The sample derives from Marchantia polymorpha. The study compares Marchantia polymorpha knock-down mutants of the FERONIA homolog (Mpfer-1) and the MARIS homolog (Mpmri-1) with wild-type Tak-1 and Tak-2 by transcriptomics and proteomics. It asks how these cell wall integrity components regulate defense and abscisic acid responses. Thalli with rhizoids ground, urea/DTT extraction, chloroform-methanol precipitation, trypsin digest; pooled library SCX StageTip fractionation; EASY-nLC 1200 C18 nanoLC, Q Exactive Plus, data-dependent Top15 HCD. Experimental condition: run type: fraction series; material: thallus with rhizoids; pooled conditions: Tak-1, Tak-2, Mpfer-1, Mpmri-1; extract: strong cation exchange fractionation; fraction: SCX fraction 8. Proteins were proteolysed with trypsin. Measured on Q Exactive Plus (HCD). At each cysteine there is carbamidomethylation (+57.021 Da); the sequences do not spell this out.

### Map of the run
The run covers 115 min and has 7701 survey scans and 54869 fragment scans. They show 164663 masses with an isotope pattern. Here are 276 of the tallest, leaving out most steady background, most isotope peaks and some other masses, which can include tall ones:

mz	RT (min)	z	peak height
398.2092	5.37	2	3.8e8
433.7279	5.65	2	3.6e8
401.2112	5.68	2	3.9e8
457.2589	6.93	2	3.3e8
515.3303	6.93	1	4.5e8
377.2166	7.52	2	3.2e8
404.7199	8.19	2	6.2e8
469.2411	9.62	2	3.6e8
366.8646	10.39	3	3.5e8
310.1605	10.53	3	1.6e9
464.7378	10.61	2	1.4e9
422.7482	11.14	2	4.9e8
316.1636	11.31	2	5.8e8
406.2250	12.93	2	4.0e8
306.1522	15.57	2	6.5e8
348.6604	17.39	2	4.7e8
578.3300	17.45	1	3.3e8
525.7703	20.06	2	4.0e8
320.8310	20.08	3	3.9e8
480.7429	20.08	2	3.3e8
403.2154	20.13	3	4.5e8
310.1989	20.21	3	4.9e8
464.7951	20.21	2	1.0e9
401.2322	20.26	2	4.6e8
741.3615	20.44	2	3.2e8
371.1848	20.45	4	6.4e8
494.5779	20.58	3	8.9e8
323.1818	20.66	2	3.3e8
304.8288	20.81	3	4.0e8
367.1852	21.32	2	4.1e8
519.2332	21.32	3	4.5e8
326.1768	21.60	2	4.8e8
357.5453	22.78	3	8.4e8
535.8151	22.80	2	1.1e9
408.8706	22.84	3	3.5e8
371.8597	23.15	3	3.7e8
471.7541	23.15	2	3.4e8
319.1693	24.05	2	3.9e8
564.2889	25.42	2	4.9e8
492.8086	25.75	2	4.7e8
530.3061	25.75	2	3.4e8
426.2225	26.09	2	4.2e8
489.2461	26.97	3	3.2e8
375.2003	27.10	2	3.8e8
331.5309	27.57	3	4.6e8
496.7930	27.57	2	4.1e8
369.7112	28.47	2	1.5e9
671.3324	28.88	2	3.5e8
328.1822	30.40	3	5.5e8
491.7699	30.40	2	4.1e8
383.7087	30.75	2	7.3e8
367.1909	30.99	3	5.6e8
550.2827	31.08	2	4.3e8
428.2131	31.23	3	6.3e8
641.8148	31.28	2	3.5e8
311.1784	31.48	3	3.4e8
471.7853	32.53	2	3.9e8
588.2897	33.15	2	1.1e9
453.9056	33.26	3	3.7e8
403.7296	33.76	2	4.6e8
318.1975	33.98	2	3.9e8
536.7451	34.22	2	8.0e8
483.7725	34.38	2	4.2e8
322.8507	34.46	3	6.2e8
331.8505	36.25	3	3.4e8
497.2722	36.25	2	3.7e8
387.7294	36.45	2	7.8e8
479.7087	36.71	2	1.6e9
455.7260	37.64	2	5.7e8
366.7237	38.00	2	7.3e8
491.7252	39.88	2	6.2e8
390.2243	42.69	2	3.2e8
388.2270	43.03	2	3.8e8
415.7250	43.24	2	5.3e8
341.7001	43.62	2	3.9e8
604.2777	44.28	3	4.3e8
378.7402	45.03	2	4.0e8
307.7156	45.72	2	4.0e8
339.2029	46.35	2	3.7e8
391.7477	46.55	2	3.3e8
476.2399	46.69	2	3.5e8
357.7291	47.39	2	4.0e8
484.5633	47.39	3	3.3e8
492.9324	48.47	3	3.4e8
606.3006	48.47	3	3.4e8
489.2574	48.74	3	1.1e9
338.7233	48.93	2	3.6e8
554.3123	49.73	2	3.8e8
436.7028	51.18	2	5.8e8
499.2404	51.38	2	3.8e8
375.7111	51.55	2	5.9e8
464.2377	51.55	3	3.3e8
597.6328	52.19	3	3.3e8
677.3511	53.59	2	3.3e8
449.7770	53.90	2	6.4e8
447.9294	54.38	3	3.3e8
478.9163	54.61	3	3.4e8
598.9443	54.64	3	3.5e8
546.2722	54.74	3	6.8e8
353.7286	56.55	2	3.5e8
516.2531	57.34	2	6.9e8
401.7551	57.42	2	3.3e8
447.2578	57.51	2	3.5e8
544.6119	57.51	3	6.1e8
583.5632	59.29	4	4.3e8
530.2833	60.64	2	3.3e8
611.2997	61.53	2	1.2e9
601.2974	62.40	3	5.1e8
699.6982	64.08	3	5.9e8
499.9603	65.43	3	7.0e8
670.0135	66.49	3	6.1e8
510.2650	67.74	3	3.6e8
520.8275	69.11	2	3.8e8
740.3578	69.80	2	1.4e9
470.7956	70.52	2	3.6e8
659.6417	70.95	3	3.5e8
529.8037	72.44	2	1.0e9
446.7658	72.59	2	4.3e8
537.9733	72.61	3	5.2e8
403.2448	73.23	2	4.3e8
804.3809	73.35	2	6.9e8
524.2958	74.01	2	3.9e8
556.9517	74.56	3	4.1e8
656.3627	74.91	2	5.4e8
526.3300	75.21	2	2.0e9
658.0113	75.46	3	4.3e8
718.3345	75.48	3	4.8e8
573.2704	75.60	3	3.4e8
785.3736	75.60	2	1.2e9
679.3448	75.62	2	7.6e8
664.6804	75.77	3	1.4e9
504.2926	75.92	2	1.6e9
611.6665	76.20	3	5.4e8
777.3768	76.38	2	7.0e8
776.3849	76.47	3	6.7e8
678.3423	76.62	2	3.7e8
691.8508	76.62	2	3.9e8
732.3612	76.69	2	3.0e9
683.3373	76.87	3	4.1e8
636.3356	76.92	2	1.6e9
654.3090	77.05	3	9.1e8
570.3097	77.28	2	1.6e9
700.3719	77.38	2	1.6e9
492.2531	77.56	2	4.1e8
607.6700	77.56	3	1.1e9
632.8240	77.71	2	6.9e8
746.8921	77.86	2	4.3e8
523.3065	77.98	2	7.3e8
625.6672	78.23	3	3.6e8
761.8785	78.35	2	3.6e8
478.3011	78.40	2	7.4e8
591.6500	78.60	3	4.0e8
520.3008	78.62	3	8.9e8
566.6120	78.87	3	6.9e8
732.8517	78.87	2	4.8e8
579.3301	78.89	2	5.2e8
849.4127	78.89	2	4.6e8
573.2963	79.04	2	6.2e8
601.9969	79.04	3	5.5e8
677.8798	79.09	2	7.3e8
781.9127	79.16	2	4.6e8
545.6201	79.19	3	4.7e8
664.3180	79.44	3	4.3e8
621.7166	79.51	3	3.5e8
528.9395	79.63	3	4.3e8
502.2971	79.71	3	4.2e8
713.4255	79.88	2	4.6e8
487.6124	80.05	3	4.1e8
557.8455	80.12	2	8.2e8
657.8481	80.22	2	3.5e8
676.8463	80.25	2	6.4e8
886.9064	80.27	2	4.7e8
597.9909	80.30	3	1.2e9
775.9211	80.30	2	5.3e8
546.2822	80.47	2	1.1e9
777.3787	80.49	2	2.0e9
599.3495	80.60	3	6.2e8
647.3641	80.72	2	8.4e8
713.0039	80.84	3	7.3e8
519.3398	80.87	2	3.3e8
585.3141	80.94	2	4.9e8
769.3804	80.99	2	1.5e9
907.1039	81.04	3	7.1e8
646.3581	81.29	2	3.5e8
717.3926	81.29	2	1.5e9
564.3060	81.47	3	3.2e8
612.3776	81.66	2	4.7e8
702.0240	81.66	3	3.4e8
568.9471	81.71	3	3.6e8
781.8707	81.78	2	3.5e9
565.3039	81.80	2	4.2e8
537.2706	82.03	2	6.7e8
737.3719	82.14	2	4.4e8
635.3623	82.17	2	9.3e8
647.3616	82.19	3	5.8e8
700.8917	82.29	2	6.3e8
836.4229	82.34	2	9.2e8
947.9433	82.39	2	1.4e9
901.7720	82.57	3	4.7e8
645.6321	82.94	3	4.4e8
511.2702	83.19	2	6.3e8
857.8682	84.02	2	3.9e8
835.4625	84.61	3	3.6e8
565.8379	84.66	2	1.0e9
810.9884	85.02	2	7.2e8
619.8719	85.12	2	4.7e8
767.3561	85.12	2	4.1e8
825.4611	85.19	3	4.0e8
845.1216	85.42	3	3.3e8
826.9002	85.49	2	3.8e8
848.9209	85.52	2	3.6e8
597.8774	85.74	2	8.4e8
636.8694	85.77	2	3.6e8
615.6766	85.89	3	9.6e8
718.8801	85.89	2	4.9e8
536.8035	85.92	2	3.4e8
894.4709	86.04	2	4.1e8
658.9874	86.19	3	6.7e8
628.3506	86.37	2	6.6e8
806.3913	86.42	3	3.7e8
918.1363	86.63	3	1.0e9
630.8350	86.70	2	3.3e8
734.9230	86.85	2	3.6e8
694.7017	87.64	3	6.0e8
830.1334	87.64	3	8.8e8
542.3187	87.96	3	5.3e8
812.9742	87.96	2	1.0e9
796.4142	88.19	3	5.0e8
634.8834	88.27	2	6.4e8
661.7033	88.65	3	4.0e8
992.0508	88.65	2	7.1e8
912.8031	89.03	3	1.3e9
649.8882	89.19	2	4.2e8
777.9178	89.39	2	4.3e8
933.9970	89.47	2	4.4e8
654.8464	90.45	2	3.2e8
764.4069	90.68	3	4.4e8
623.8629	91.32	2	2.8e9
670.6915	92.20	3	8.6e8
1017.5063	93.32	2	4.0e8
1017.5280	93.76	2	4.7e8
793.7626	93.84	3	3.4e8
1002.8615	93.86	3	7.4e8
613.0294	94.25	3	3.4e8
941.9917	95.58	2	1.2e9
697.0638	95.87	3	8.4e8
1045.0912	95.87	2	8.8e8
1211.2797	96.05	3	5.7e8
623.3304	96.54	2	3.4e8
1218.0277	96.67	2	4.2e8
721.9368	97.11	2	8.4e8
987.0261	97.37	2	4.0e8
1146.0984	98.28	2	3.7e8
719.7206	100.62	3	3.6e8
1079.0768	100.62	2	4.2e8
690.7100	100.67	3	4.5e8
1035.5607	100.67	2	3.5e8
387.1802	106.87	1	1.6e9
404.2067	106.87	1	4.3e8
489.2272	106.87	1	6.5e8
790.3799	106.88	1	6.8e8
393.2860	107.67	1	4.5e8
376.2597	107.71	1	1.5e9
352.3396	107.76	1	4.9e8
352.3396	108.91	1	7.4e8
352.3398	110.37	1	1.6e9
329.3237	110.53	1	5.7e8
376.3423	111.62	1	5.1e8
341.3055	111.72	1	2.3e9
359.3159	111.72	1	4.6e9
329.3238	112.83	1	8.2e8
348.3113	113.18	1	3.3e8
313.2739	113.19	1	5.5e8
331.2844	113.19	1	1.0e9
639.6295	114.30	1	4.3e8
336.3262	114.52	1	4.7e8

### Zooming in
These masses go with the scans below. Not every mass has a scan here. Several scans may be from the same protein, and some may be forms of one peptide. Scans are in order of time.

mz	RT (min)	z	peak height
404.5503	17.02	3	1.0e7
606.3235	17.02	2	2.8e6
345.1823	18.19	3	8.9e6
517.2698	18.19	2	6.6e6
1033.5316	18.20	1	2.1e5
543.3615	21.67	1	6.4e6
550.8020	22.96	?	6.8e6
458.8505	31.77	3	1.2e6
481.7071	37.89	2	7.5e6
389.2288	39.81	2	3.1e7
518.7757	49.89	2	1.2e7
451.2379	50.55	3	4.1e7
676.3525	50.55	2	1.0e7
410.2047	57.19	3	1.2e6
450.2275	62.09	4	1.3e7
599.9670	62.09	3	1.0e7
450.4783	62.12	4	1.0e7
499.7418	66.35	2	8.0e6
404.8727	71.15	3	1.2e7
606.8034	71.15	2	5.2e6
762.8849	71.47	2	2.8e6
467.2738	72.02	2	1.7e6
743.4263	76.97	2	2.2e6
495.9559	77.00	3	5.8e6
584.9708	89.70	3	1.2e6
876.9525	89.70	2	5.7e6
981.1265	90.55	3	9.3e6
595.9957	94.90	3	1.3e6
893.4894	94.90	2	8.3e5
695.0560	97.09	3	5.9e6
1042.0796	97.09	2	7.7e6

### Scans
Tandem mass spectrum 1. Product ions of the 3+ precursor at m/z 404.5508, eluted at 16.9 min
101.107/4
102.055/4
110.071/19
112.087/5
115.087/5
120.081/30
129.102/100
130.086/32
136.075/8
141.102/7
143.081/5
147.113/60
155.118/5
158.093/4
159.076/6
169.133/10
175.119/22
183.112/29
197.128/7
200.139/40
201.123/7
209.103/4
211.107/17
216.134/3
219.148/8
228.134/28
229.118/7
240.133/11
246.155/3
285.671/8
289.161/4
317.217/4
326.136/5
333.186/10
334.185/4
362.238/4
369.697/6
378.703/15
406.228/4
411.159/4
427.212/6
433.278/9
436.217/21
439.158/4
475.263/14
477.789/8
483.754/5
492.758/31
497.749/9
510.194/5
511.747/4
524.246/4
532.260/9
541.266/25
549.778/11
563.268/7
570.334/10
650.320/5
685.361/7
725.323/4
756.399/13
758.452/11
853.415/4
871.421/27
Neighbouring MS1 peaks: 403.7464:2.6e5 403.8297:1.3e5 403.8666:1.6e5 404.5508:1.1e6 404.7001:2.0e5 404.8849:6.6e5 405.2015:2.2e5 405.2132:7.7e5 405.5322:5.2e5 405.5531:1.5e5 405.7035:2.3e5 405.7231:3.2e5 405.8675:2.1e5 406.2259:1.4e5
Best match: LNLDADHASKK
Probability: 99%
Alternative assignments: none found
Ion assignments: imm K at 101.11; imm H at 110.07; y1-H2O at 129.10; y1-NH3 at 130.09; y1 at 147.11; int AS at 159.08; a2 at 200.14; int LD-CO at 201.12; int HA at 209.10; b2-NH3 at 211.11; int SK at 216.13; b2 at 228.13; int LD at 229.12; y5^2 at 285.67; y3 at 362.24; y7-H2O^2 at 369.70; y7^2 at 378.70; int DHAS at 411.16; y8-H2O^2 at 427.21; y4 at 433.28; y8^2 at 436.22; int DADH at 439.16; y9-H2O^2 at 483.75; y9^2 at 492.76; y10-NH3^2 at 541.27; y10^2 at 549.78; y5 at 570.33; y6 at 685.36; y7 at 756.40; y8-H2O at 853.42; y8 at 871.42

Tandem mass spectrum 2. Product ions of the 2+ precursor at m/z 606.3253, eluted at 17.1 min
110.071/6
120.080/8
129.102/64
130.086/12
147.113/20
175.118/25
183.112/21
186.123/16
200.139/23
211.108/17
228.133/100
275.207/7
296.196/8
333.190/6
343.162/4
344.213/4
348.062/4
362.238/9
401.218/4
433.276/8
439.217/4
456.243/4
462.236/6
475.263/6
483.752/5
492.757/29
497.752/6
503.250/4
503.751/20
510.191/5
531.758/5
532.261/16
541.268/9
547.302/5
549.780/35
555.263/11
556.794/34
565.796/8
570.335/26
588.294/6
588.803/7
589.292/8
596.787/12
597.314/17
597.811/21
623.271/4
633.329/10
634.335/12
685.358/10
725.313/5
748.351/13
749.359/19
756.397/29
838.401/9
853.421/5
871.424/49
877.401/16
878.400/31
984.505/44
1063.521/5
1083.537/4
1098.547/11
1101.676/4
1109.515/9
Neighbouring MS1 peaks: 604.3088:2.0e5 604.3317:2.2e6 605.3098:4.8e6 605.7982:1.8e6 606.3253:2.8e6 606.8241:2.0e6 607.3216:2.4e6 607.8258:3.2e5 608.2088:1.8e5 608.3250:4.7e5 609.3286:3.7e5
The same neutral mass as scan 1, at another charge and at about the same time. Shared peaks include scan 1's y3, y4, y5, y6, y7, y8, y9^2 and y10^2.
Best match: LNLDADHASKK
Probability: 99%
Alternative assignments: none found
Ion assignments: imm H at 110.07; y1-H2O at 129.10; y1-NH3 at 130.09; y1 at 147.11; a2 at 200.14; b2-NH3 at 211.11; b2 at 228.13; y2 at 275.21; int NLD at 343.16; y3 at 362.24; y4 at 433.28; b4-NH3 at 439.22; b4 at 456.24; y9-H2O^2 at 483.75; y9^2 at 492.76; y10-NH3^2 at 541.27; y10^2 at 549.78; y5 at 570.34; precursor-H2O^2 at 597.31; precursor-NH3^2 at 597.81; y6 at 685.36; y7 at 756.40; y8-H2O at 853.42; y8 at 871.42; y9 at 984.51; y10 at 1098.55

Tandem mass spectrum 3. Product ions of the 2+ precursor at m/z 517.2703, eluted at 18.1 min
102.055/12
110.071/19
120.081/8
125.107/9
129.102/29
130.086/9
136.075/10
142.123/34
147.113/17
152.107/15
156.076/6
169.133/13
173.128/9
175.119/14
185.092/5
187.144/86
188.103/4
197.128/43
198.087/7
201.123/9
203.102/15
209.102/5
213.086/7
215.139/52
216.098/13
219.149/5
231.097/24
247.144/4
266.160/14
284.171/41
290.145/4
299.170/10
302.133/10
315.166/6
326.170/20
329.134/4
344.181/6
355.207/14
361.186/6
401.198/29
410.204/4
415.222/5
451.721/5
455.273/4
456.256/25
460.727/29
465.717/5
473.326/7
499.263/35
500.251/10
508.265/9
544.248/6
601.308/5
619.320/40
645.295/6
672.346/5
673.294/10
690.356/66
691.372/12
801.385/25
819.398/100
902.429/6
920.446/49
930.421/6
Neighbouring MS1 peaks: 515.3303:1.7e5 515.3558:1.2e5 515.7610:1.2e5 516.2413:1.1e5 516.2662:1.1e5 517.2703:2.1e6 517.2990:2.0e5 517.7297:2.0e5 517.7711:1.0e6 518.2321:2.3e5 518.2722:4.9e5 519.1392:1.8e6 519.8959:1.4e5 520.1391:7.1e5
Best match: LTEAYTAHK
Probability: 99%
Alternative assignments: none found
Ion assignments: imm E at 102.06; imm H at 110.07; y1-H2O at 129.10; y1-NH3 at 130.09; imm Y at 136.08; y1 at 147.11; a2 at 187.14; b2-H2O at 197.13; int TE-CO at 203.10; int AH at 209.10; int TE-H2O at 213.09; b2 at 215.14; int TE at 231.10; y2-H2O at 266.16; y2 at 284.17; int TEA at 302.13; b3-H2O at 326.17; b3 at 344.18; y3 at 355.21; y7-H2O^2 at 401.20; y7^2 at 410.20; b4 at 415.22; y8-H2O^2 at 451.72; y4 at 456.26; y8^2 at 460.73; precursor-H2O^2 at 508.27; y5-H2O at 601.31; y5 at 619.32; y6-H2O at 672.35; y6 at 690.36; y7-H2O at 801.39; y7 at 819.40; y8-H2O at 902.43; y8 at 920.45

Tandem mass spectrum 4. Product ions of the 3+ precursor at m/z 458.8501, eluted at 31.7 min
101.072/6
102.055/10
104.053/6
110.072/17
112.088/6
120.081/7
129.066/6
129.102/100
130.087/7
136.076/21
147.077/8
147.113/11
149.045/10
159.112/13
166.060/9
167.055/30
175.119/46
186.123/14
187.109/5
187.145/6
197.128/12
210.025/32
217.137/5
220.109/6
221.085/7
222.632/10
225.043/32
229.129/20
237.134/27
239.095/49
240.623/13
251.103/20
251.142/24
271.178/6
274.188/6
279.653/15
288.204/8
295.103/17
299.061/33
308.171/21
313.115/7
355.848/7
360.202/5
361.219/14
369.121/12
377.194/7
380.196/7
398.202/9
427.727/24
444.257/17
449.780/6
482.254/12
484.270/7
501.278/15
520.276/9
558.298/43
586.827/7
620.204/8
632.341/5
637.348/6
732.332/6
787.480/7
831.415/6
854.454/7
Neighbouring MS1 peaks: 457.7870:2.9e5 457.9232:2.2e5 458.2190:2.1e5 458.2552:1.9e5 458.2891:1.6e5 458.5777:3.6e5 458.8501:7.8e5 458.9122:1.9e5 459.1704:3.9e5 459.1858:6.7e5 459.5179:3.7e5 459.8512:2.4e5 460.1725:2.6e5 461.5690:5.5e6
Best match: no peptide assigned

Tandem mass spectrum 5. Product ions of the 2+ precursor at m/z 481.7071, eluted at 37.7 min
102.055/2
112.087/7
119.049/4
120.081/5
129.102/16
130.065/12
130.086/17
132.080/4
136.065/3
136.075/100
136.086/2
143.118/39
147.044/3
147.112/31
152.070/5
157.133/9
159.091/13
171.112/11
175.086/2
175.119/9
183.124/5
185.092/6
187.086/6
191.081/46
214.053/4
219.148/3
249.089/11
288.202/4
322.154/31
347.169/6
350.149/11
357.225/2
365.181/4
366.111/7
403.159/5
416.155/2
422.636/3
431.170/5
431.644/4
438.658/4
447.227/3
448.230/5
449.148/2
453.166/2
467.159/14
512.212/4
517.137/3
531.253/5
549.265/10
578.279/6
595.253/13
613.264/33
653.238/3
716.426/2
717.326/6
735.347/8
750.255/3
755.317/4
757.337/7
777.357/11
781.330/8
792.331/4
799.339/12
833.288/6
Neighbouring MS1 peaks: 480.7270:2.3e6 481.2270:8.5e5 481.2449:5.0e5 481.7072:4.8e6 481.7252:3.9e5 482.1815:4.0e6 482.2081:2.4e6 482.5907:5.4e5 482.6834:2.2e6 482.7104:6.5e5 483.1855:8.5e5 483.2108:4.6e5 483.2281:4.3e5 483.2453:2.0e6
Best match: not identified

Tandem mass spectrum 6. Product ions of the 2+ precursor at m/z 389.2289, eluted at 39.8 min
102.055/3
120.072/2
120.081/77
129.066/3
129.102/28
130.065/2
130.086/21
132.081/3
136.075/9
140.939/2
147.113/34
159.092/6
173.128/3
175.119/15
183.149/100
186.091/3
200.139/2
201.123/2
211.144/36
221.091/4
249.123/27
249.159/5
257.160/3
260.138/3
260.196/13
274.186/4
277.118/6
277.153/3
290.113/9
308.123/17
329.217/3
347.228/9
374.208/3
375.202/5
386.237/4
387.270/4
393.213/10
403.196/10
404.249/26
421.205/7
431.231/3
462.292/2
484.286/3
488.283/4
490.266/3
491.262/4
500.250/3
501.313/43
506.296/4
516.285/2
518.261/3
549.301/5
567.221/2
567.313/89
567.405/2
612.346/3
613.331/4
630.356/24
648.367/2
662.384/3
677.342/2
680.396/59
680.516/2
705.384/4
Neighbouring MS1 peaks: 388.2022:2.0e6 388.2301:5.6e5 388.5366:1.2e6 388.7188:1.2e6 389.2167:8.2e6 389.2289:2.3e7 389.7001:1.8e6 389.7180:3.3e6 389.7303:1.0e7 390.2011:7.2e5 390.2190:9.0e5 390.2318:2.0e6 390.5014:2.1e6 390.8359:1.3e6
Best match: PLYGSLK
Probability: 99%
Alternative assignments: none found
Ion assignments: y1-H2O at 129.10; y1-NH3 at 130.09; imm Y at 136.08; y1 at 147.11; int SL-CO at 173.13; a2 at 183.15; int SL at 201.12; b2 at 211.14; int YG at 221.09; int LY-CO at 249.16; y2 at 260.20; int LY at 277.15; int YGS-H2O at 290.11; int YGS at 308.12; y3-H2O at 329.22; y3 at 347.23; b3 at 374.21; y4-H2O at 386.24; y4 at 404.25; int LYGS at 421.21; b4 at 431.23; a5 at 490.27; b5-H2O at 500.25; b5 at 518.26; y5-H2O at 549.30; y5 at 567.31; b6-H2O at 613.33; y6-H2O at 662.38; y6 at 680.40

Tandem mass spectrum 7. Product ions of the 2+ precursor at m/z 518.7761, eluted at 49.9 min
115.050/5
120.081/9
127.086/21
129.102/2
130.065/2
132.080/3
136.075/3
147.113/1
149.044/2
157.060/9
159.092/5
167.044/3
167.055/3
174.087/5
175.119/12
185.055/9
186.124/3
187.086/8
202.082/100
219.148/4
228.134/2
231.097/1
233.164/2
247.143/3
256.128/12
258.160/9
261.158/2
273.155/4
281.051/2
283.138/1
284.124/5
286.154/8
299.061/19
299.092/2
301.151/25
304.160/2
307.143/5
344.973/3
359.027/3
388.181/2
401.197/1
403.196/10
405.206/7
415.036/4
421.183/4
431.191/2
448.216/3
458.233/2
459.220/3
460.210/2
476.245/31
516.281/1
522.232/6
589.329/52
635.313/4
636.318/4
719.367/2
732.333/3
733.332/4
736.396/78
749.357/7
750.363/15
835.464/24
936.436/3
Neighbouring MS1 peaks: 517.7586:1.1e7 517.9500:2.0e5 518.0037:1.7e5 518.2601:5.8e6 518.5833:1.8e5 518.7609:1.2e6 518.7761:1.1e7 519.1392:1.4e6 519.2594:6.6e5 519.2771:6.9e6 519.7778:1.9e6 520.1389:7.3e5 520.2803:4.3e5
Best match: SNVFLATER
Probability: 99%
Alternative assignments: none found
Ion assignments: imm F at 120.08; a2 at 174.09; y1 at 175.12; b2-NH3 at 185.06; b2 at 202.08; int VF-CO at 219.15; int TE at 231.10; int FL-CO at 233.16; int VF at 247.14; int FL at 261.16; a3 at 273.16; b3-H2O at 283.14; b3-NH3 at 284.12; y2-H2O at 286.15; b3 at 301.15; y2 at 304.16; y3-NH3 at 388.18; y3 at 405.21; b4-NH3 at 431.19; b4 at 448.22; y4-H2O at 458.23; y4-NH3 at 459.22; y4 at 476.25; y5 at 589.33; y6-NH3 at 719.37; y6 at 736.40; y7 at 835.46
Another precursor seems to contribute: VWNLTNCK, 2+, precursor 517.76. Ions: y1 at 147.11; y2 at 307.14; y3 at 421.18; y4 at 522.23; y5 at 635.31; y6 at 749.36

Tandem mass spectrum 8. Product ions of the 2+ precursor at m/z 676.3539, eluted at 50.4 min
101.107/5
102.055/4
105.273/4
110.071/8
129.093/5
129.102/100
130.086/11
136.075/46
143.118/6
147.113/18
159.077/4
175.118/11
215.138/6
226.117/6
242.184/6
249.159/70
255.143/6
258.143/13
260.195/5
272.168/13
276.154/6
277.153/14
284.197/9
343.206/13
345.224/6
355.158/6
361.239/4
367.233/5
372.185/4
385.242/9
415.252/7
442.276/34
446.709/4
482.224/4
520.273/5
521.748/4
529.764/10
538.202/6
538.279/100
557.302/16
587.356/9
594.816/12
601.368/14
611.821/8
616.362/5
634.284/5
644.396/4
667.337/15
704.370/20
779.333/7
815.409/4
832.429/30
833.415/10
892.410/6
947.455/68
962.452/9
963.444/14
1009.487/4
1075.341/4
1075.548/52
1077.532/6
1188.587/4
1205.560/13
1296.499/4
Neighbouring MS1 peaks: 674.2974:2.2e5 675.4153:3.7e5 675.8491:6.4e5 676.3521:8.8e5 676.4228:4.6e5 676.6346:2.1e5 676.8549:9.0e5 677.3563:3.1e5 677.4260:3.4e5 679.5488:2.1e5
Best match: YIKDQFDVAPR
Probability: 99%
Alternative assignments: none found
Ion assignments: imm K at 101.11; imm Y at 136.08; y1 at 175.12; int IK at 242.18; a2 at 249.16; y2-NH3 at 255.14; y2 at 272.17; b2 at 277.15; y3 at 343.21; int KDQ at 372.19; y4 at 442.28; b7-H2O^2 at 446.71; b4 at 520.27; y9-NH3^2 at 529.76; y9^2 at 538.28; y5 at 557.30; y10^2 at 594.82; precursor-H2O^2 at 667.34; y6 at 704.37; y7-NH3 at 815.41; y7 at 832.43; b7-H2O at 892.41; y8 at 947.46; b8 at 1009.49; y9 at 1075.55

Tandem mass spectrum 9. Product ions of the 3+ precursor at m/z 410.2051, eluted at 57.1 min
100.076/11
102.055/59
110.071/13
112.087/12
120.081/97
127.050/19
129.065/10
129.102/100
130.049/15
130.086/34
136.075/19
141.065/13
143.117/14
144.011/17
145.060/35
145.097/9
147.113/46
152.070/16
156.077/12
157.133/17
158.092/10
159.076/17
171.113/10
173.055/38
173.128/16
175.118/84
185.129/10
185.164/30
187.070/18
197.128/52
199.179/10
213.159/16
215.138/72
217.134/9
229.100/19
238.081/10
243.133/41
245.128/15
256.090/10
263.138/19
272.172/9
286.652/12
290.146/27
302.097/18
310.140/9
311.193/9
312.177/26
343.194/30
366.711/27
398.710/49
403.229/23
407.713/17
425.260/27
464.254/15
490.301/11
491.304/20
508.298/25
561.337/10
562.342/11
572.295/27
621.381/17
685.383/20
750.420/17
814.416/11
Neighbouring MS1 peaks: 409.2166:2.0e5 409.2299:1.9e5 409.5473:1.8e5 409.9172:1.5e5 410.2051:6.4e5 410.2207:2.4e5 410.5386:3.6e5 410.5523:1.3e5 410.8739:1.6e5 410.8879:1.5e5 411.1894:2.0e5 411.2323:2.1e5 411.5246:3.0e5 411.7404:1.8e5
Best match: DGELEIM(ox)LHR
Probability: 99%
Alternative assignments: none found
Ion assignments: imm E at 102.06; imm H at 110.07; imm R-NH3 at 112.09; a2 at 145.06; y1-NH3 at 158.09; b2 at 173.06; y1 at 175.12; y4^2 at 286.65; b3 at 302.10; y5-CH4SO^2 at 311.19; y2 at 312.18; y5^2 at 343.19; y6-H2O^2 at 398.71; y6^2 at 407.71; y3 at 425.26; y7^2 at 464.25; y4-CH4SO at 508.30; y4 at 572.30; y5-CH4SO at 621.38; y5 at 685.38; y6-CH4SO at 750.42; y6 at 814.42

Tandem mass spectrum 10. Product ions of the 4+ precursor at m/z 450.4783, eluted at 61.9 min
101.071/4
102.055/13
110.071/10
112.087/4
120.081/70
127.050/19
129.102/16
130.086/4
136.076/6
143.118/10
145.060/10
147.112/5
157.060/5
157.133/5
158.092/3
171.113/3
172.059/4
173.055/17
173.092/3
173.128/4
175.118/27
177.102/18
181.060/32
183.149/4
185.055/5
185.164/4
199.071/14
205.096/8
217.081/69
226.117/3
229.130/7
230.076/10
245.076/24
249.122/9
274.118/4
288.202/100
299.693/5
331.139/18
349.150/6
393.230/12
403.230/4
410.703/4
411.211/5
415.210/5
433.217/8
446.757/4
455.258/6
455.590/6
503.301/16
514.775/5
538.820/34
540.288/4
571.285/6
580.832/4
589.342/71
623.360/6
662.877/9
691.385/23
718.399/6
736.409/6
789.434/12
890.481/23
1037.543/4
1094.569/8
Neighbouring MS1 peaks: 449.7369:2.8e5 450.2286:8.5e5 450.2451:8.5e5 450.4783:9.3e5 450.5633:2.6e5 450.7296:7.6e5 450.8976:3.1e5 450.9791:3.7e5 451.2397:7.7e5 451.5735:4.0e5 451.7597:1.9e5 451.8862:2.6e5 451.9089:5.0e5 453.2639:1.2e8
Best match: DEGDGFTAIRPVHDIR with an M+1 precursor
Probability: 99%
Alternative assignments: none found
Ion assignments: imm E at 102.06; imm H at 110.07; imm R-NH3 at 112.09; imm F at 120.08; int GD-CO at 145.06; y1-NH3 at 158.09; int GD at 173.06; int TA at 173.09; y1 at 175.12; int GF-CO at 177.10; int GF at 205.10; a2 at 217.08; int GDG at 230.08; b2 at 245.08; int FT at 249.12; y2 at 288.20; y10^3 at 393.23; y3 at 403.23; y7^2 at 446.76; y8^2 at 503.30; y9^2 at 538.82; y4 at 540.29; y10-NH3^2 at 580.83; y10^2 at 589.34; y11^2 at 662.88; y12^2 at 691.39; y6-H2O at 718.40; y6 at 736.41

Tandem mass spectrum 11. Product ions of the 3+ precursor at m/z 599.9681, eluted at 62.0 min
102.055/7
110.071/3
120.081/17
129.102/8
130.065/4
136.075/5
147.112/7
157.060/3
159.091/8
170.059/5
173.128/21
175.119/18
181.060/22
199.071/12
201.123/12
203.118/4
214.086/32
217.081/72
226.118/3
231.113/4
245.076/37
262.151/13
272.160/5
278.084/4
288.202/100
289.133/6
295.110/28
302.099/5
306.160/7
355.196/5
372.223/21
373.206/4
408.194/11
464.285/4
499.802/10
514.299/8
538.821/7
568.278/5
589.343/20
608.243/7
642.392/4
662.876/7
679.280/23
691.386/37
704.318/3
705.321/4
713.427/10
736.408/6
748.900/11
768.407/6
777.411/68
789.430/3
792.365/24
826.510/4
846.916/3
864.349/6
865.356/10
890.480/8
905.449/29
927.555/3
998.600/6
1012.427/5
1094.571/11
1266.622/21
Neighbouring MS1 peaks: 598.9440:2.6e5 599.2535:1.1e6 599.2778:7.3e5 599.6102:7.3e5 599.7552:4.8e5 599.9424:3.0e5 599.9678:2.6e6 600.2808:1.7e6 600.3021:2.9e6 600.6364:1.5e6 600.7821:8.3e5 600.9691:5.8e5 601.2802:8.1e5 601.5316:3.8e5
Best match: DEGDGFTAIRPVHDIR
Probability: 99%
Alternative assignments: none found
Ion assignments: imm E at 102.06; imm H at 110.07; imm F at 120.08; y1 at 175.12; a2 at 217.08; b2 at 245.08; y2 at 288.20; b3 at 302.10; y9^2 at 538.82; y10^2 at 589.34; y11^2 at 662.88; y12^2 at 691.39; y6 at 736.41; y13^2 at 748.90; y14-H2O^2 at 768.41; y14^2 at 777.41

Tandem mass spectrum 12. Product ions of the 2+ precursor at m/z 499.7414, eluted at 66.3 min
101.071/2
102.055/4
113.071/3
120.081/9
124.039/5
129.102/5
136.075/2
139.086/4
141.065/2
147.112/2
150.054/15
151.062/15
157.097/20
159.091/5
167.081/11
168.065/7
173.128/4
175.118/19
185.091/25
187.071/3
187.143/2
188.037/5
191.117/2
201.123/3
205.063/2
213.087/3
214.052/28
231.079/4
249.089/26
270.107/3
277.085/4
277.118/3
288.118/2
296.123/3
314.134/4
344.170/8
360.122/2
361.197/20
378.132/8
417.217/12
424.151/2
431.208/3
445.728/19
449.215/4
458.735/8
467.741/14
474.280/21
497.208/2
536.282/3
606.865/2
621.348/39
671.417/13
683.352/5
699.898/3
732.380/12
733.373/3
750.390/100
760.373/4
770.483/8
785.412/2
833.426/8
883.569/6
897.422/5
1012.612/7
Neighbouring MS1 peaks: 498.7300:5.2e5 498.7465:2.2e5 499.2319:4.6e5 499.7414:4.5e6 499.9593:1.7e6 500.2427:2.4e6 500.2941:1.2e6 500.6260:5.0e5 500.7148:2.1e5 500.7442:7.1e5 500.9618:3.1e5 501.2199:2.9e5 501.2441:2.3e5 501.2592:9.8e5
Best match: TM(ox)EFIWR
Probability: 99%
Alternative assignments: none found
Ion assignments: imm E at 102.06; imm F at 120.08; imm W at 159.09; y1 at 175.12; b2-CH4SO at 185.09; b2-H2O at 231.08; b2 at 249.09; int M(ox)E at 277.09; int EF at 277.12; b3-CH4SO at 314.13; y2-NH3 at 344.17; b3-H2O at 360.12; y2 at 361.20; b3 at 378.13; y6-CH4SO^2 at 417.22; int M(ox)EF at 424.15; y6^2 at 449.22; precursor-CH4SO^2 at 467.74; y3 at 474.28; y4 at 621.35; y5-H2O at 732.38; y5 at 750.39; y6-CH4SO at 833.43; y6 at 897.42
Another precursor seems to contribute: VGETVELVGLRPTK, 3+, precursor 499.96. Ions: y1 at 147.11; b2 at 157.10; y6 at 671.42; y7 at 770.48; y8 at 883.57; y9 at 1012.61

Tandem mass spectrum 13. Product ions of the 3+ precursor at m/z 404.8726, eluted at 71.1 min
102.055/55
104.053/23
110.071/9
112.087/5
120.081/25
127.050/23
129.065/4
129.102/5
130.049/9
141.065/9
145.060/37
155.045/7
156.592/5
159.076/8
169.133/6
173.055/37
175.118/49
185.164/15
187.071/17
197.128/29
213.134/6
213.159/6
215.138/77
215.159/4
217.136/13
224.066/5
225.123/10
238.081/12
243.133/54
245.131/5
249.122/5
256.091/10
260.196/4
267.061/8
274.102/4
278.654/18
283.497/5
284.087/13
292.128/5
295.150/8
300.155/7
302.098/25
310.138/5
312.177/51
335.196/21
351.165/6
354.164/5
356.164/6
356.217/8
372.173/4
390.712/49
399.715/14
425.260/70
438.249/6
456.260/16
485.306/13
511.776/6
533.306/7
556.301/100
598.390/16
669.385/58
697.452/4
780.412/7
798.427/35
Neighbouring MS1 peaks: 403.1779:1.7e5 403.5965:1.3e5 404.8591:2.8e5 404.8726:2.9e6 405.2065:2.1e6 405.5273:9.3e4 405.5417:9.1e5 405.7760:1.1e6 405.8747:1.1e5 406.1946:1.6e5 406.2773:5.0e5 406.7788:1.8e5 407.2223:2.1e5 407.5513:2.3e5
Against scan 9, this peptide measures about 16.00 Da lighter. The peaks in common include that scan's b2, b3, y1, y2 and y3. Shifted by that mass, divided by the ion's charge: scan 9's y4 to 556.30, y4^2 to 278.65, y5 to 669.39, y5^2 to 335.20, y6 to 798.43.
Best match: DGELEIMLHR
Probability: 99%
Alternative assignments: none found
Ion assignments: imm E at 102.06; imm M at 104.05; imm H at 110.07; imm R-NH3 at 112.09; a2 at 145.06; b2-H2O at 155.05; y2^2 at 156.59; int GE-CO at 159.08; b2 at 173.06; y1 at 175.12; int GE at 187.07; y3^2 at 213.13; int EL-CO at 215.14; int IM-CO at 217.14; int EL-H2O at 225.12; int EL at 243.13; int IM at 245.13; a3 at 274.10; y4^2 at 278.65; b3-H2O at 284.09; y2-NH3 at 295.15; int GEL at 300.16; b3 at 302.10; y2 at 312.18; y5^2 at 335.20; int ELE-H2O at 354.16; int LEI at 356.22; int ELE at 372.17; y6-H2O^2 at 390.71; y6^2 at 399.72; y3 at 425.26; y7^2 at 456.26; y8-H2O^2 at 511.78; y4 at 556.30; y5 at 669.39; y6-H2O at 780.41; y6 at 798.43

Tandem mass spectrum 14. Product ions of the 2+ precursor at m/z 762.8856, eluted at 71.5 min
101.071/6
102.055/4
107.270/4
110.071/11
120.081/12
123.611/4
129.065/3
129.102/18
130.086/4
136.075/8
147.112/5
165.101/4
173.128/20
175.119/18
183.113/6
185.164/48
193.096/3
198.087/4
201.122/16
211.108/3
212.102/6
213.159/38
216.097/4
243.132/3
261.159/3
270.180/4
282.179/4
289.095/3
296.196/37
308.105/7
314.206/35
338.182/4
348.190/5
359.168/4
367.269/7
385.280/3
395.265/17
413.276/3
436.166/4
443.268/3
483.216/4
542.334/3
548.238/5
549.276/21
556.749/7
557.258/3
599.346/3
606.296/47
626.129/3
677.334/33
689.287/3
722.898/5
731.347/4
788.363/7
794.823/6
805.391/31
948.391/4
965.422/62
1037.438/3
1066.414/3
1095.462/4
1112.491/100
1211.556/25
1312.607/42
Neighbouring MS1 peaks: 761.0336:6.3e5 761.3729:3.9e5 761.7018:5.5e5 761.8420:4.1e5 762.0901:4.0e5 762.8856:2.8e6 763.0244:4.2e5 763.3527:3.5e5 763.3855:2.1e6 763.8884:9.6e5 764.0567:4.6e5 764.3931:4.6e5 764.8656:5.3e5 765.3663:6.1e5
Best match: LVTVFCQAGPNYR
Probability: 99%
Alternative assignments: none found
Ion assignments: imm Q at 101.07; imm F at 120.08; int AG at 129.07; imm Y at 136.08; int VT-CO at 173.13; y1 at 175.12; int VT-H2O at 183.11; a2 at 185.16; int VT at 201.12; int PN at 212.10; b2 at 213.16; int CQ at 289.10; b3-H2O at 296.20; int FC at 308.11; b3 at 314.21; y2 at 338.18; int TVF at 348.19; a4 at 385.28; b4-H2O at 395.27; b4 at 413.28; int FCQ at 436.17; y8^2 at 483.22; b5-H2O at 542.33; y9-NH3^2 at 548.24; y4 at 549.28; y9^2 at 556.75; y5 at 606.30; y6 at 677.33; y7-NH3 at 788.36; y7 at 805.39; y8-NH3 at 948.39; y8 at 965.42; y9-NH3 at 1095.46; y9 at 1112.49; y10 at 1211.56; y11 at 1312.61

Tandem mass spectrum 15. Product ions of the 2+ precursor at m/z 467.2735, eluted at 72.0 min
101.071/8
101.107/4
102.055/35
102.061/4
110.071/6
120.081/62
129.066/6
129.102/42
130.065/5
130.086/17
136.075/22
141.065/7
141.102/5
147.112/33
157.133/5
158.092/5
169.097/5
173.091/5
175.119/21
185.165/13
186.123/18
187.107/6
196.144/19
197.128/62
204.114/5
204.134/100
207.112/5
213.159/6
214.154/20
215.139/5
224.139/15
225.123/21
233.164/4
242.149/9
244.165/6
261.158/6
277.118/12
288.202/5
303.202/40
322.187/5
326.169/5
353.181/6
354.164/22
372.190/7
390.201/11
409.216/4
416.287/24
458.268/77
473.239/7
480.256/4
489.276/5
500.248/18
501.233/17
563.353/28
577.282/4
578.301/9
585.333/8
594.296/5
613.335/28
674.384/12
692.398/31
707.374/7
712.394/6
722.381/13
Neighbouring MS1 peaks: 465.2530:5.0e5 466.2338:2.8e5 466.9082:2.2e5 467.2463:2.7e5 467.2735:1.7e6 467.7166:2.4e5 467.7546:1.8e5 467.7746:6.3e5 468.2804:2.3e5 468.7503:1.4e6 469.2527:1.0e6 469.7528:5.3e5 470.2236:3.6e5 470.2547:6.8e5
Best match: QLEFLVGK
Probability: 99%
Alternative assignments: none found
Ion assignments: a1 at 101.07; imm K at 101.11; imm E at 102.06; imm F at 120.08; y1-H2O at 129.10; y1-NH3 at 130.09; y1 at 147.11; int LV-CO at 185.17; y2-H2O at 186.12; y2-NH3 at 187.11; y2 at 204.13; int LV at 213.16; a2 at 214.15; b2-H2O at 224.14; b2-NH3 at 225.12; int FL-CO at 233.16; b2 at 242.15; int FL at 261.16; int EF at 277.12; y3 at 303.20; b3-H2O at 353.18; b3-NH3 at 354.16; int LEF-H2O at 372.19; int LEF at 390.20; y4 at 416.29; precursor-H2O^2 at 458.27; b4-H2O at 500.25; b4-NH3 at 501.23; y5 at 563.35; b5-H2O at 613.34; y6-H2O at 674.38; y6 at 692.40; b6-H2O at 712.39

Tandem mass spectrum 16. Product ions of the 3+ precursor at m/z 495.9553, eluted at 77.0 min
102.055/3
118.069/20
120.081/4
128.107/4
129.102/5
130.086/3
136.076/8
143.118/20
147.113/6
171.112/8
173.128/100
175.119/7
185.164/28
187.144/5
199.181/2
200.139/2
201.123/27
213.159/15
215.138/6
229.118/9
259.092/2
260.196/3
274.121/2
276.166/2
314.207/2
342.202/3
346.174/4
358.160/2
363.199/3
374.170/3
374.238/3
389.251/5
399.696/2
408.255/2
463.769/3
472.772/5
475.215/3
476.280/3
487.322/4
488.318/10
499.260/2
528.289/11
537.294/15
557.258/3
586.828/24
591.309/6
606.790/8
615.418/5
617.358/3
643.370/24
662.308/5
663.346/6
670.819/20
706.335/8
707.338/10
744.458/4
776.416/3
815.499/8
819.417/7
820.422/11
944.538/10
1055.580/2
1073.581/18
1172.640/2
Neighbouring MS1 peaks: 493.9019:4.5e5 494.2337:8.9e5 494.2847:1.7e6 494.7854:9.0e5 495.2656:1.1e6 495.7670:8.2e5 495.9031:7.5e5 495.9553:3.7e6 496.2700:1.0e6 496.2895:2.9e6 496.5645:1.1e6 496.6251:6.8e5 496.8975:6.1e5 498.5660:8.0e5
Best match: SIIVEEAEKLNLK
Probability: 99%
Alternative assignments: none found
Ion assignments: imm E at 102.06; y1-H2O at 129.10; y1-NH3 at 130.09; y1 at 147.11; a2 at 173.13; int IV-CO at 185.16; b2 at 201.12; int IV at 213.16; int VE at 229.12; int EE at 259.09; y2 at 260.20; b3 at 314.21; int IVE at 342.20; int VEE at 358.16; y3 at 374.24; y7^2 at 408.26; y8-H2O^2 at 463.77; y8^2 at 472.77; y4 at 487.32; y9-H2O^2 at 528.29; y9^2 at 537.29; y10^2 at 586.83; y5 at 615.42; y11^2 at 643.37; y6 at 744.46; y7 at 815.50; y8 at 944.54; y9-H2O at 1055.58; y9 at 1073.58; y10 at 1172.64

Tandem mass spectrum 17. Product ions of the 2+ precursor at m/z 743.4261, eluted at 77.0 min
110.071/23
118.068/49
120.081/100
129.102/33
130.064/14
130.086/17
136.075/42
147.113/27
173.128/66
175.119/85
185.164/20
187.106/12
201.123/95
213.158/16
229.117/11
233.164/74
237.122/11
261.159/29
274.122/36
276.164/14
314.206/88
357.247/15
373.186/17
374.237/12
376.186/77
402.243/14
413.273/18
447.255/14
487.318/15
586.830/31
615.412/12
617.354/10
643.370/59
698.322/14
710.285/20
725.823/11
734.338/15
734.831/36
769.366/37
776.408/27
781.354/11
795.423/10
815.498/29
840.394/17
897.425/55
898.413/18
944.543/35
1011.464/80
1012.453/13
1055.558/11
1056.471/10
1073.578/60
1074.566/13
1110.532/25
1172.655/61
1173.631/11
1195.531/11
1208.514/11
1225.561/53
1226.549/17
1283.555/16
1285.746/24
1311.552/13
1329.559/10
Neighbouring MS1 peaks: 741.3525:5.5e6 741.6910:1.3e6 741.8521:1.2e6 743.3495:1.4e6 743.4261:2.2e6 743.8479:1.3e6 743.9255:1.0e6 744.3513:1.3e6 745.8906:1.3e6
The same neutral mass as scan 16, at another charge and at about the same time. The peaks in common include that scan's y4, y5, y7, y8, y9, y10, y10^2 and y11^2.
Best match: SIIVEEAEKLNLK
Probability: 90%
Alternative assignments: none found
Ion assignments: y1-H2O at 129.10; y1-NH3 at 130.09; y1 at 147.11; a2 at 173.13; b2 at 201.12; b3 at 314.21; y3 at 374.24; b4 at 413.27; y4 at 487.32; y10^2 at 586.83; y5 at 615.41; y11^2 at 643.37; y7 at 815.50; y8 at 944.54; y9-H2O at 1055.56; y9 at 1073.58; y10 at 1172.66; y11 at 1285.75
Another precursor seems to contribute: FLDVNGAACYVTR, 2+, precursor 743.36. Ions: y1 at 175.12; b2 at 261.16; y2 at 276.16; b3 at 376.19; y5 at 698.32; y6 at 769.37; y8 at 897.43; y9 at 1011.46; y10 at 1110.53; y11 at 1225.56

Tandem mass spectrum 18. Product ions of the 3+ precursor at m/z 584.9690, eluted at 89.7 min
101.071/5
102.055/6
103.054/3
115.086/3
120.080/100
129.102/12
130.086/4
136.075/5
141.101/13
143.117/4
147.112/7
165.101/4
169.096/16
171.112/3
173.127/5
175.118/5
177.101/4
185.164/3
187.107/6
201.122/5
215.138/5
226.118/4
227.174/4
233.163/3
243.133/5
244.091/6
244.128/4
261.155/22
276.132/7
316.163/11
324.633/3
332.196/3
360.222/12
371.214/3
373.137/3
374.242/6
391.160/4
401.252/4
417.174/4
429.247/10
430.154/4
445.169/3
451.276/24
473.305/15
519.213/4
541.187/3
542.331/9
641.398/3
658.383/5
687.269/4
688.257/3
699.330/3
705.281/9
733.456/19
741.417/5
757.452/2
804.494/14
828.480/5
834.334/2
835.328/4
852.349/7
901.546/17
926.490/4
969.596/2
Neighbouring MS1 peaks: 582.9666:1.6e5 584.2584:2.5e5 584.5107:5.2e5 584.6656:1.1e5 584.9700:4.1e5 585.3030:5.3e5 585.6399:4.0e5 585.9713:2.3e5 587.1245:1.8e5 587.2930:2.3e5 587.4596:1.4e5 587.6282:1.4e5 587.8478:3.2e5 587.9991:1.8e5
Best match: FQDQEGFPAFILVNK
Probability: 99%
Alternative assignments: none found
Ion assignments: imm Q at 101.07; imm E at 102.06; imm F at 120.08; y1-H2O at 129.10; y1-NH3 at 130.09; int PA-CO at 141.10; y1 at 147.11; int PA at 169.10; int IL at 227.17; int QD at 244.09; y2-NH3 at 244.13; y2 at 261.16; b2 at 276.13; int FPA at 316.16; int AFI at 332.20; y3 at 360.22; int FIL at 374.24; b3 at 391.16; int PAFI at 429.25; int DQEG at 430.15; y8^2 at 451.28; y4 at 473.31; b4 at 519.21; int PAFIL at 542.33; int PAFILV at 641.40; b6-H2O at 687.27; b6-NH3 at 688.26; b6 at 705.28; y6 at 733.46; y7 at 804.49; b7-H2O at 834.33; b7-NH3 at 835.33; b7 at 852.35; y8 at 901.55

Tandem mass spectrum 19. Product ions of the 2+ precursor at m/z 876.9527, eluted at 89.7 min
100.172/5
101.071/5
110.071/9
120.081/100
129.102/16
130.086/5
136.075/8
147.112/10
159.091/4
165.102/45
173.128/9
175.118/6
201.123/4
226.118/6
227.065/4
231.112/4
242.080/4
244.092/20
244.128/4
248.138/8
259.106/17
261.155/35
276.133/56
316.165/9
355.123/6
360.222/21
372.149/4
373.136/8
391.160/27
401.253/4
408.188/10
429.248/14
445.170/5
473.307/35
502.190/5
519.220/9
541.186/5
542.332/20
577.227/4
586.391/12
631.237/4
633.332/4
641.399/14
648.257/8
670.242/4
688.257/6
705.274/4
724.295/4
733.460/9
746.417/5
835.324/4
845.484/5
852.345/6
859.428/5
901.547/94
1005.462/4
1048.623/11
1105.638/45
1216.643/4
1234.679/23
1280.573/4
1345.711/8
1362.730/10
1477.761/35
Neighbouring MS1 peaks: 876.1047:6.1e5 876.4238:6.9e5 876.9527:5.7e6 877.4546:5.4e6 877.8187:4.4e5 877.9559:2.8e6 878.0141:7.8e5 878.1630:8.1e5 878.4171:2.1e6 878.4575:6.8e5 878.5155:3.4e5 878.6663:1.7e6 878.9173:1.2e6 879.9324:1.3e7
Same neutral mass as scan 18, in a different charge state and at about the same time. Recurring here: that scan's b6, b7, y1, y2, y3, y4, y6 and y8.
Best match: FQDQEGFPAFILVNK
Probability: 99%
Alternative assignments: none found
Ion assignments: imm Q at 101.07; imm F at 120.08; y1-H2O at 129.10; y1-NH3 at 130.09; y1 at 147.11; int QD at 244.09; y2-NH3 at 244.13; a2 at 248.14; b2-NH3 at 259.11; y2 at 261.16; b2 at 276.13; int FPA at 316.17; int DQE-H2O at 355.12; y3 at 360.22; int QDQ at 372.15; int DQE at 373.14; b3 at 391.16; int PAFI at 429.25; y4 at 473.31; b4-NH3 at 502.19; b4 at 519.22; int PAFIL at 542.33; y5 at 586.39; b5-NH3 at 631.24; int PAFILV at 641.40; b5 at 648.26; b6-NH3 at 688.26; b6 at 705.27; y6 at 733.46; b7-NH3 at 835.32; b7 at 852.35; y8 at 901.55; y9 at 1048.62; y10 at 1105.64; y11 at 1234.68; y12-NH3 at 1345.71; y12 at 1362.73; y13 at 1477.76

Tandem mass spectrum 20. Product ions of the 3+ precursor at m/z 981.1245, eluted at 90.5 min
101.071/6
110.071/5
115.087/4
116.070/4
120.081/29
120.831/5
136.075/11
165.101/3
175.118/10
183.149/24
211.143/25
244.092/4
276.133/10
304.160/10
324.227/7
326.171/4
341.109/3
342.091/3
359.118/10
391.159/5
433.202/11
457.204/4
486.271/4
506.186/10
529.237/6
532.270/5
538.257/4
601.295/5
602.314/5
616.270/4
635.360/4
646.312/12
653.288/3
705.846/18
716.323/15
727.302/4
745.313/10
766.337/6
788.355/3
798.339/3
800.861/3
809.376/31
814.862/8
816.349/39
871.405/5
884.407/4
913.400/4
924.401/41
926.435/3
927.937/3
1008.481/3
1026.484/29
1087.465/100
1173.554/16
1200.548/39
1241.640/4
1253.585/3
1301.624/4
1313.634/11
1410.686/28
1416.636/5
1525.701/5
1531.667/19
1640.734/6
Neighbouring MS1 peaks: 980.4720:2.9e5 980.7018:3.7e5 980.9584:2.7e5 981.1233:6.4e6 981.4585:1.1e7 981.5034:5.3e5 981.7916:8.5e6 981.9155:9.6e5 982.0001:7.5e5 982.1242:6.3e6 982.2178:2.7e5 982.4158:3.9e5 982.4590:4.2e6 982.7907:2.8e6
Best match: YDIHSEAPLFQDDPLLYDYNVEER
Probability: 99%
Alternative assignments: none found
Ion assignments: imm Q at 101.07; imm H at 110.07; imm F at 120.08; imm Y at 136.08; y1 at 175.12; int PL-CO at 183.15; int PL at 211.14; int QD at 244.09; int FQ at 276.13; y2 at 304.16; int PLL at 324.23; int DPL at 326.17; int QDD at 359.12; int FQD at 391.16; y3 at 433.20; b8^2 at 457.20; int PLFQ at 486.27; int FQDD at 506.19; b4 at 529.24; y4 at 532.27; int PLFQD at 601.30; int PLLYD at 602.31; b5 at 616.27; y5 at 646.31; y11^2 at 705.85; int PLFQDD at 716.32; b6-H2O at 727.30; b6 at 745.31; b13^2 at 766.34; a7 at 788.36; b7-H2O at 798.34; y6 at 809.38; b14^2 at 814.86; b7 at 816.35; b15^2 at 871.41; b8 at 913.40; y7 at 924.40; b16^2 at 927.94; b9-H2O at 1008.48; b9 at 1026.48; y8 at 1087.47; b10 at 1173.55; y9 at 1200.55; y10 at 1313.63; y11 at 1410.69; b12 at 1416.64; y12 at 1525.70; b13 at 1531.67; y13 at 1640.73

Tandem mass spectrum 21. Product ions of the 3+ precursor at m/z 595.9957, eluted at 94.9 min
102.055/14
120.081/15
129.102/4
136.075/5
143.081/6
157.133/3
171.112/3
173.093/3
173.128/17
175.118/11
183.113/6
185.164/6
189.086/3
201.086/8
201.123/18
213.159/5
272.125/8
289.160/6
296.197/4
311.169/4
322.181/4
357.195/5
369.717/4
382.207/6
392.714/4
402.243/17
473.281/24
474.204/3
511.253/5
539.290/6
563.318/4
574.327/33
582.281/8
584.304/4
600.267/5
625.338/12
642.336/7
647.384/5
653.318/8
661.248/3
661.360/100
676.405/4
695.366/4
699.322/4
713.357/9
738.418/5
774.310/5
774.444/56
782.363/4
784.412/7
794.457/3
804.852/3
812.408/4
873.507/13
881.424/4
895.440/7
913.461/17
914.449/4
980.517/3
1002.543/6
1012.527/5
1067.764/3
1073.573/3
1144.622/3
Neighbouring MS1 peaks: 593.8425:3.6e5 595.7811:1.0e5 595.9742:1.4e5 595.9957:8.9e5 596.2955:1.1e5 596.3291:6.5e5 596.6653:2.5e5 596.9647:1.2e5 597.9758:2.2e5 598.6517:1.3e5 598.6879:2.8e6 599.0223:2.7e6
Best match: LSIGAAEAAEVISTALNR
Probability: 99%
Alternative assignments: none found
Ion assignments: imm E at 102.06; int AA at 143.08; int IG at 171.11; int TA at 173.09; a2 at 173.13; y1 at 175.12; b2-H2O at 183.11; int VI-CO at 185.16; int ST at 189.09; int AE at 201.09; b2 at 201.12; int VI at 213.16; int AAE at 272.13; y2 at 289.16; b3-H2O at 296.20; y6-H2O^2 at 322.18; y3 at 402.24; y4 at 473.28; y5 at 574.33; b7 at 642.34; y6 at 661.36; b8-H2O at 695.37; y7 at 774.44; b9 at 784.41; y8 at 873.51; b10-H2O at 895.44; b10 at 913.46; y9 at 1002.54; b11 at 1012.53; y11 at 1144.62

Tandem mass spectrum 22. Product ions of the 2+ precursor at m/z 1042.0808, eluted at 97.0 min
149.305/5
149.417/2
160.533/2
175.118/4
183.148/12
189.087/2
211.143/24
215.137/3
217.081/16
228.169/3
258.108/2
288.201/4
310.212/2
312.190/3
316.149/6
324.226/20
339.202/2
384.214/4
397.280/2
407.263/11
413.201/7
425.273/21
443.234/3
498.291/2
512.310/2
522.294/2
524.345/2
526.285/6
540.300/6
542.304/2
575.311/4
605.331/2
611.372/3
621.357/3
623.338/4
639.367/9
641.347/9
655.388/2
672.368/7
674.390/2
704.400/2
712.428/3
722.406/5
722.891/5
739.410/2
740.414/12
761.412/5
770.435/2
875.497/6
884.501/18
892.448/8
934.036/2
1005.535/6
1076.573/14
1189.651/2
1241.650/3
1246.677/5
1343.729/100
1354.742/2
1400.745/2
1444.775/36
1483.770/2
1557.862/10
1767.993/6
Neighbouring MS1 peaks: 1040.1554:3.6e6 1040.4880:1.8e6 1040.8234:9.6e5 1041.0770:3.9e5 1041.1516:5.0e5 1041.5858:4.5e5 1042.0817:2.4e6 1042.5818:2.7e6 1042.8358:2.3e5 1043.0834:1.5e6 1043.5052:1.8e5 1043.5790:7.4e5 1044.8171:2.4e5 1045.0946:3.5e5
Best match: SEVPLLTPGIAIMSVGTEIR
Probability: 99%
Alternative assignments: none found
Ion assignments: y1 at 175.12; int PL-CO at 183.15; a2 at 189.09; int PL at 211.14; int LT at 215.14; b2 at 217.08; y2 at 288.20; int VPL at 310.21; int LTP at 312.19; b3 at 316.15; int PLL at 324.23; int PGIA at 339.20; b4 at 413.20; int PLLT at 425.27; a5 at 498.29; b5 at 526.29; y5 at 575.31; a6 at 611.37; b6-H2O at 621.36; b6 at 639.37; y13^2 at 672.37; b7-H2O at 722.41; y14^2 at 722.89; b7 at 740.41; y7 at 761.41; y15-H2O^2 at 770.44; y17-H2O^2 at 875.50; y17^2 at 884.50; y8 at 892.45; y18^2 at 934.04; y9 at 1005.54; y10 at 1076.57; y11 at 1189.65; y12 at 1246.68; y13 at 1343.73; y14 at 1444.78; y15 at 1557.86; y17 at 1767.99
Another precursor seems to contribute: AGELSAAELENLMVIVGNPR, 2+, precursor 1042.05. Ions: b3 at 258.11; y4 at 443.23; y5 at 542.30; y6 at 655.39; y12 at 1354.74

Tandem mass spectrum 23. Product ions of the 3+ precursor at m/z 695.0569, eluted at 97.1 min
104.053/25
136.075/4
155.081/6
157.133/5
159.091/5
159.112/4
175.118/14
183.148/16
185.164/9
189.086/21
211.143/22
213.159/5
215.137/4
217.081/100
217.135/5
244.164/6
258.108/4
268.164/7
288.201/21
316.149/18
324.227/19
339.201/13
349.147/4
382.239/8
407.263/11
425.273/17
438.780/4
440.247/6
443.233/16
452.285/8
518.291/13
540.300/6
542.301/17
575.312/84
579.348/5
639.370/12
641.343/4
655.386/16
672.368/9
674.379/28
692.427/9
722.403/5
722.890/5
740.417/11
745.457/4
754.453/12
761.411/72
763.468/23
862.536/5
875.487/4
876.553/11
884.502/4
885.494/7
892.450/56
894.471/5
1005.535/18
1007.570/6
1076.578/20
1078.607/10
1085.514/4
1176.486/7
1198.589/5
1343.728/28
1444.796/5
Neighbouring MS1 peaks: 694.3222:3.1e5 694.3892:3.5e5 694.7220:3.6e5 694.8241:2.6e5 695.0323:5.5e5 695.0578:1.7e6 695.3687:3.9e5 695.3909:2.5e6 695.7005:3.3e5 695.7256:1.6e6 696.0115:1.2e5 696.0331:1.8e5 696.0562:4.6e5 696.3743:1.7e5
Same neutral mass as scan 22, at another charge and at about the same time. The peaks in common include scan 22's y7, y8, y9, y10, y13, y13^2, y14^2 and y17^2.
Best match: SEVPLLTPGIAIMSVGTEIR
Probability: 99%
Alternative assignments: none found
Ion assignments: imm M at 104.05; int PG at 155.08; y1 at 175.12; int PL-CO at 183.15; a2 at 189.09; int PL at 211.14; int LT at 215.14; b2 at 217.08; int PGI at 268.16; y2 at 288.20; b3 at 316.15; int PLL at 324.23; int PGIA at 339.20; int PLLT at 425.27; int PGIAI at 452.29; y4 at 518.29; y5 at 575.31; int PLLTPG at 579.35; b6 at 639.37; y13^2 at 672.37; y6 at 674.38; b7-H2O at 722.40; y14^2 at 722.89; b7 at 740.42; y7 at 761.41; y17-H2O^2 at 875.49; y17^2 at 884.50; y8 at 892.45; y9 at 1005.54; b10 at 1007.57; y10 at 1076.58; b11 at 1078.61; y13 at 1343.73
Another precursor seems to contribute: AGELSAAELENLMVIVGNPR, 3+, precursor 695.03. Ions: b3 at 258.11; y4 at 443.23; y5 at 542.30; y6 at 655.39; y7 at 754.45; y8 at 885.49; b12 at 1198.59

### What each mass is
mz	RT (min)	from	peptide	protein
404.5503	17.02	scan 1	LNLDADHASKK	Uncharacterized protein (A0AAF6B5H7)
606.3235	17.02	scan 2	LNLDADHASKK	Uncharacterized protein (A0AAF6B5H7)
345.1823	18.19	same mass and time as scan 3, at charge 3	LTEAYTAHK	sucrose-phosphate phosphatase (A0A176VW22)
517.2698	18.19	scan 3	LTEAYTAHK	sucrose-phosphate phosphatase (A0A176VW22)
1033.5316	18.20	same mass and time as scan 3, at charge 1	LTEAYTAHK	sucrose-phosphate phosphatase (A0A176VW22)
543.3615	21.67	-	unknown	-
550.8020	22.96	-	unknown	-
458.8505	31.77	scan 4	unknown	-
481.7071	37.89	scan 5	unknown	-
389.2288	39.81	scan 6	PLYGSLK	sucrose-phosphate phosphatase (A0A176VW22)
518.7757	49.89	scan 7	SNVFLATER	sucrose-phosphate phosphatase (A0A176VW22)
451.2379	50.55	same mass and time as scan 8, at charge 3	YIKDQFDVAPR	Alpha-mannosidase (A0AAF6B9P5)
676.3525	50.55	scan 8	YIKDQFDVAPR	Alpha-mannosidase (A0AAF6B9P5)
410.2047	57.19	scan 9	DGELEIM(ox)LHR	Alpha-mannosidase (A0AAF6B9P5)
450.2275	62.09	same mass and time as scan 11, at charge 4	DEGDGFTAIRPVHDIR	Uncharacterized protein (A0AAF6B5H7)
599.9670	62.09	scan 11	DEGDGFTAIRPVHDIR	Uncharacterized protein (A0AAF6B5H7)
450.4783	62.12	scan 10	DEGDGFTAIRPVHDIR with an M+1 precursor	Uncharacterized protein (A0AAF6B5H7)
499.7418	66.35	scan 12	TM(ox)EFIWR	Alpha-mannosidase (A0AAF6B9P5)
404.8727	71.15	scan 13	DGELEIMLHR	Alpha-mannosidase (A0AAF6B9P5)
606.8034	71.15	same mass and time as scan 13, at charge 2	DGELEIMLHR	Alpha-mannosidase (A0AAF6B9P5)
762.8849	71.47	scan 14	LVTVFCQAGPNYR	Uncharacterized protein (A0AAF6B5H7)
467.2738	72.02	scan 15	QLEFLVGK	Alpha-mannosidase (A0AAF6B9P5)
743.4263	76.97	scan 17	SIIVEEAEKLNLK	sucrose-phosphate phosphatase (A0A176VW22)
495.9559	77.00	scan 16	SIIVEEAEKLNLK	sucrose-phosphate phosphatase (A0A176VW22)
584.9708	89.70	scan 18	FQDQEGFPAFILVNK	Uncharacterized protein (A0AAF6B5H7)
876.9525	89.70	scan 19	FQDQEGFPAFILVNK	Uncharacterized protein (A0AAF6B5H7)
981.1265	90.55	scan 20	YDIHSEAPLFQDDPLLYDYNVEER	Alpha-mannosidase (A0AAF6B9P5)
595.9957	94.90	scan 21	LSIGAAEAAEVISTALNR	Alpha-mannosidase (A0AAF6B9P5)
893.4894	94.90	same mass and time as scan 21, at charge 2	LSIGAAEAAEVISTALNR	Alpha-mannosidase (A0AAF6B9P5)
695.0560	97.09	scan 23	SEVPLLTPGIAIMSVGTEIR	sucrose-phosphate phosphatase (A0A176VW22)
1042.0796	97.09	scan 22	SEVPLLTPGIAIMSVGTEIR	sucrose-phosphate phosphatase (A0A176VW22)

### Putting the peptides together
- Scans 1, 2, 10, 11, 14, 18 and 19: 4 peptides of Uncharacterized protein (Mp_4g02400, A0AAF6B5H7). These scans cover residues 77-89, 120-134 and 171-197 of its 228 residues.
- Scans 3, 6, 7, 16, 17, 22 and 23: 5 peptides of sucrose-phosphate phosphatase (AXG93_523s1040, A0A176VW22). These scans cover residues 63-82, 104-116, 144-152, 237-245 and 342-348 of its 503 residues.
- Scans 8, 9, 12, 13, 15, 20 and 21: 6 peptides of Alpha-mannosidase (Mp_4g13950, A0AAF6B9P5). These scans cover residues 174-184, 229-235, 263-286, 404-411, 450-467 and 854-863 of its 1063 residues.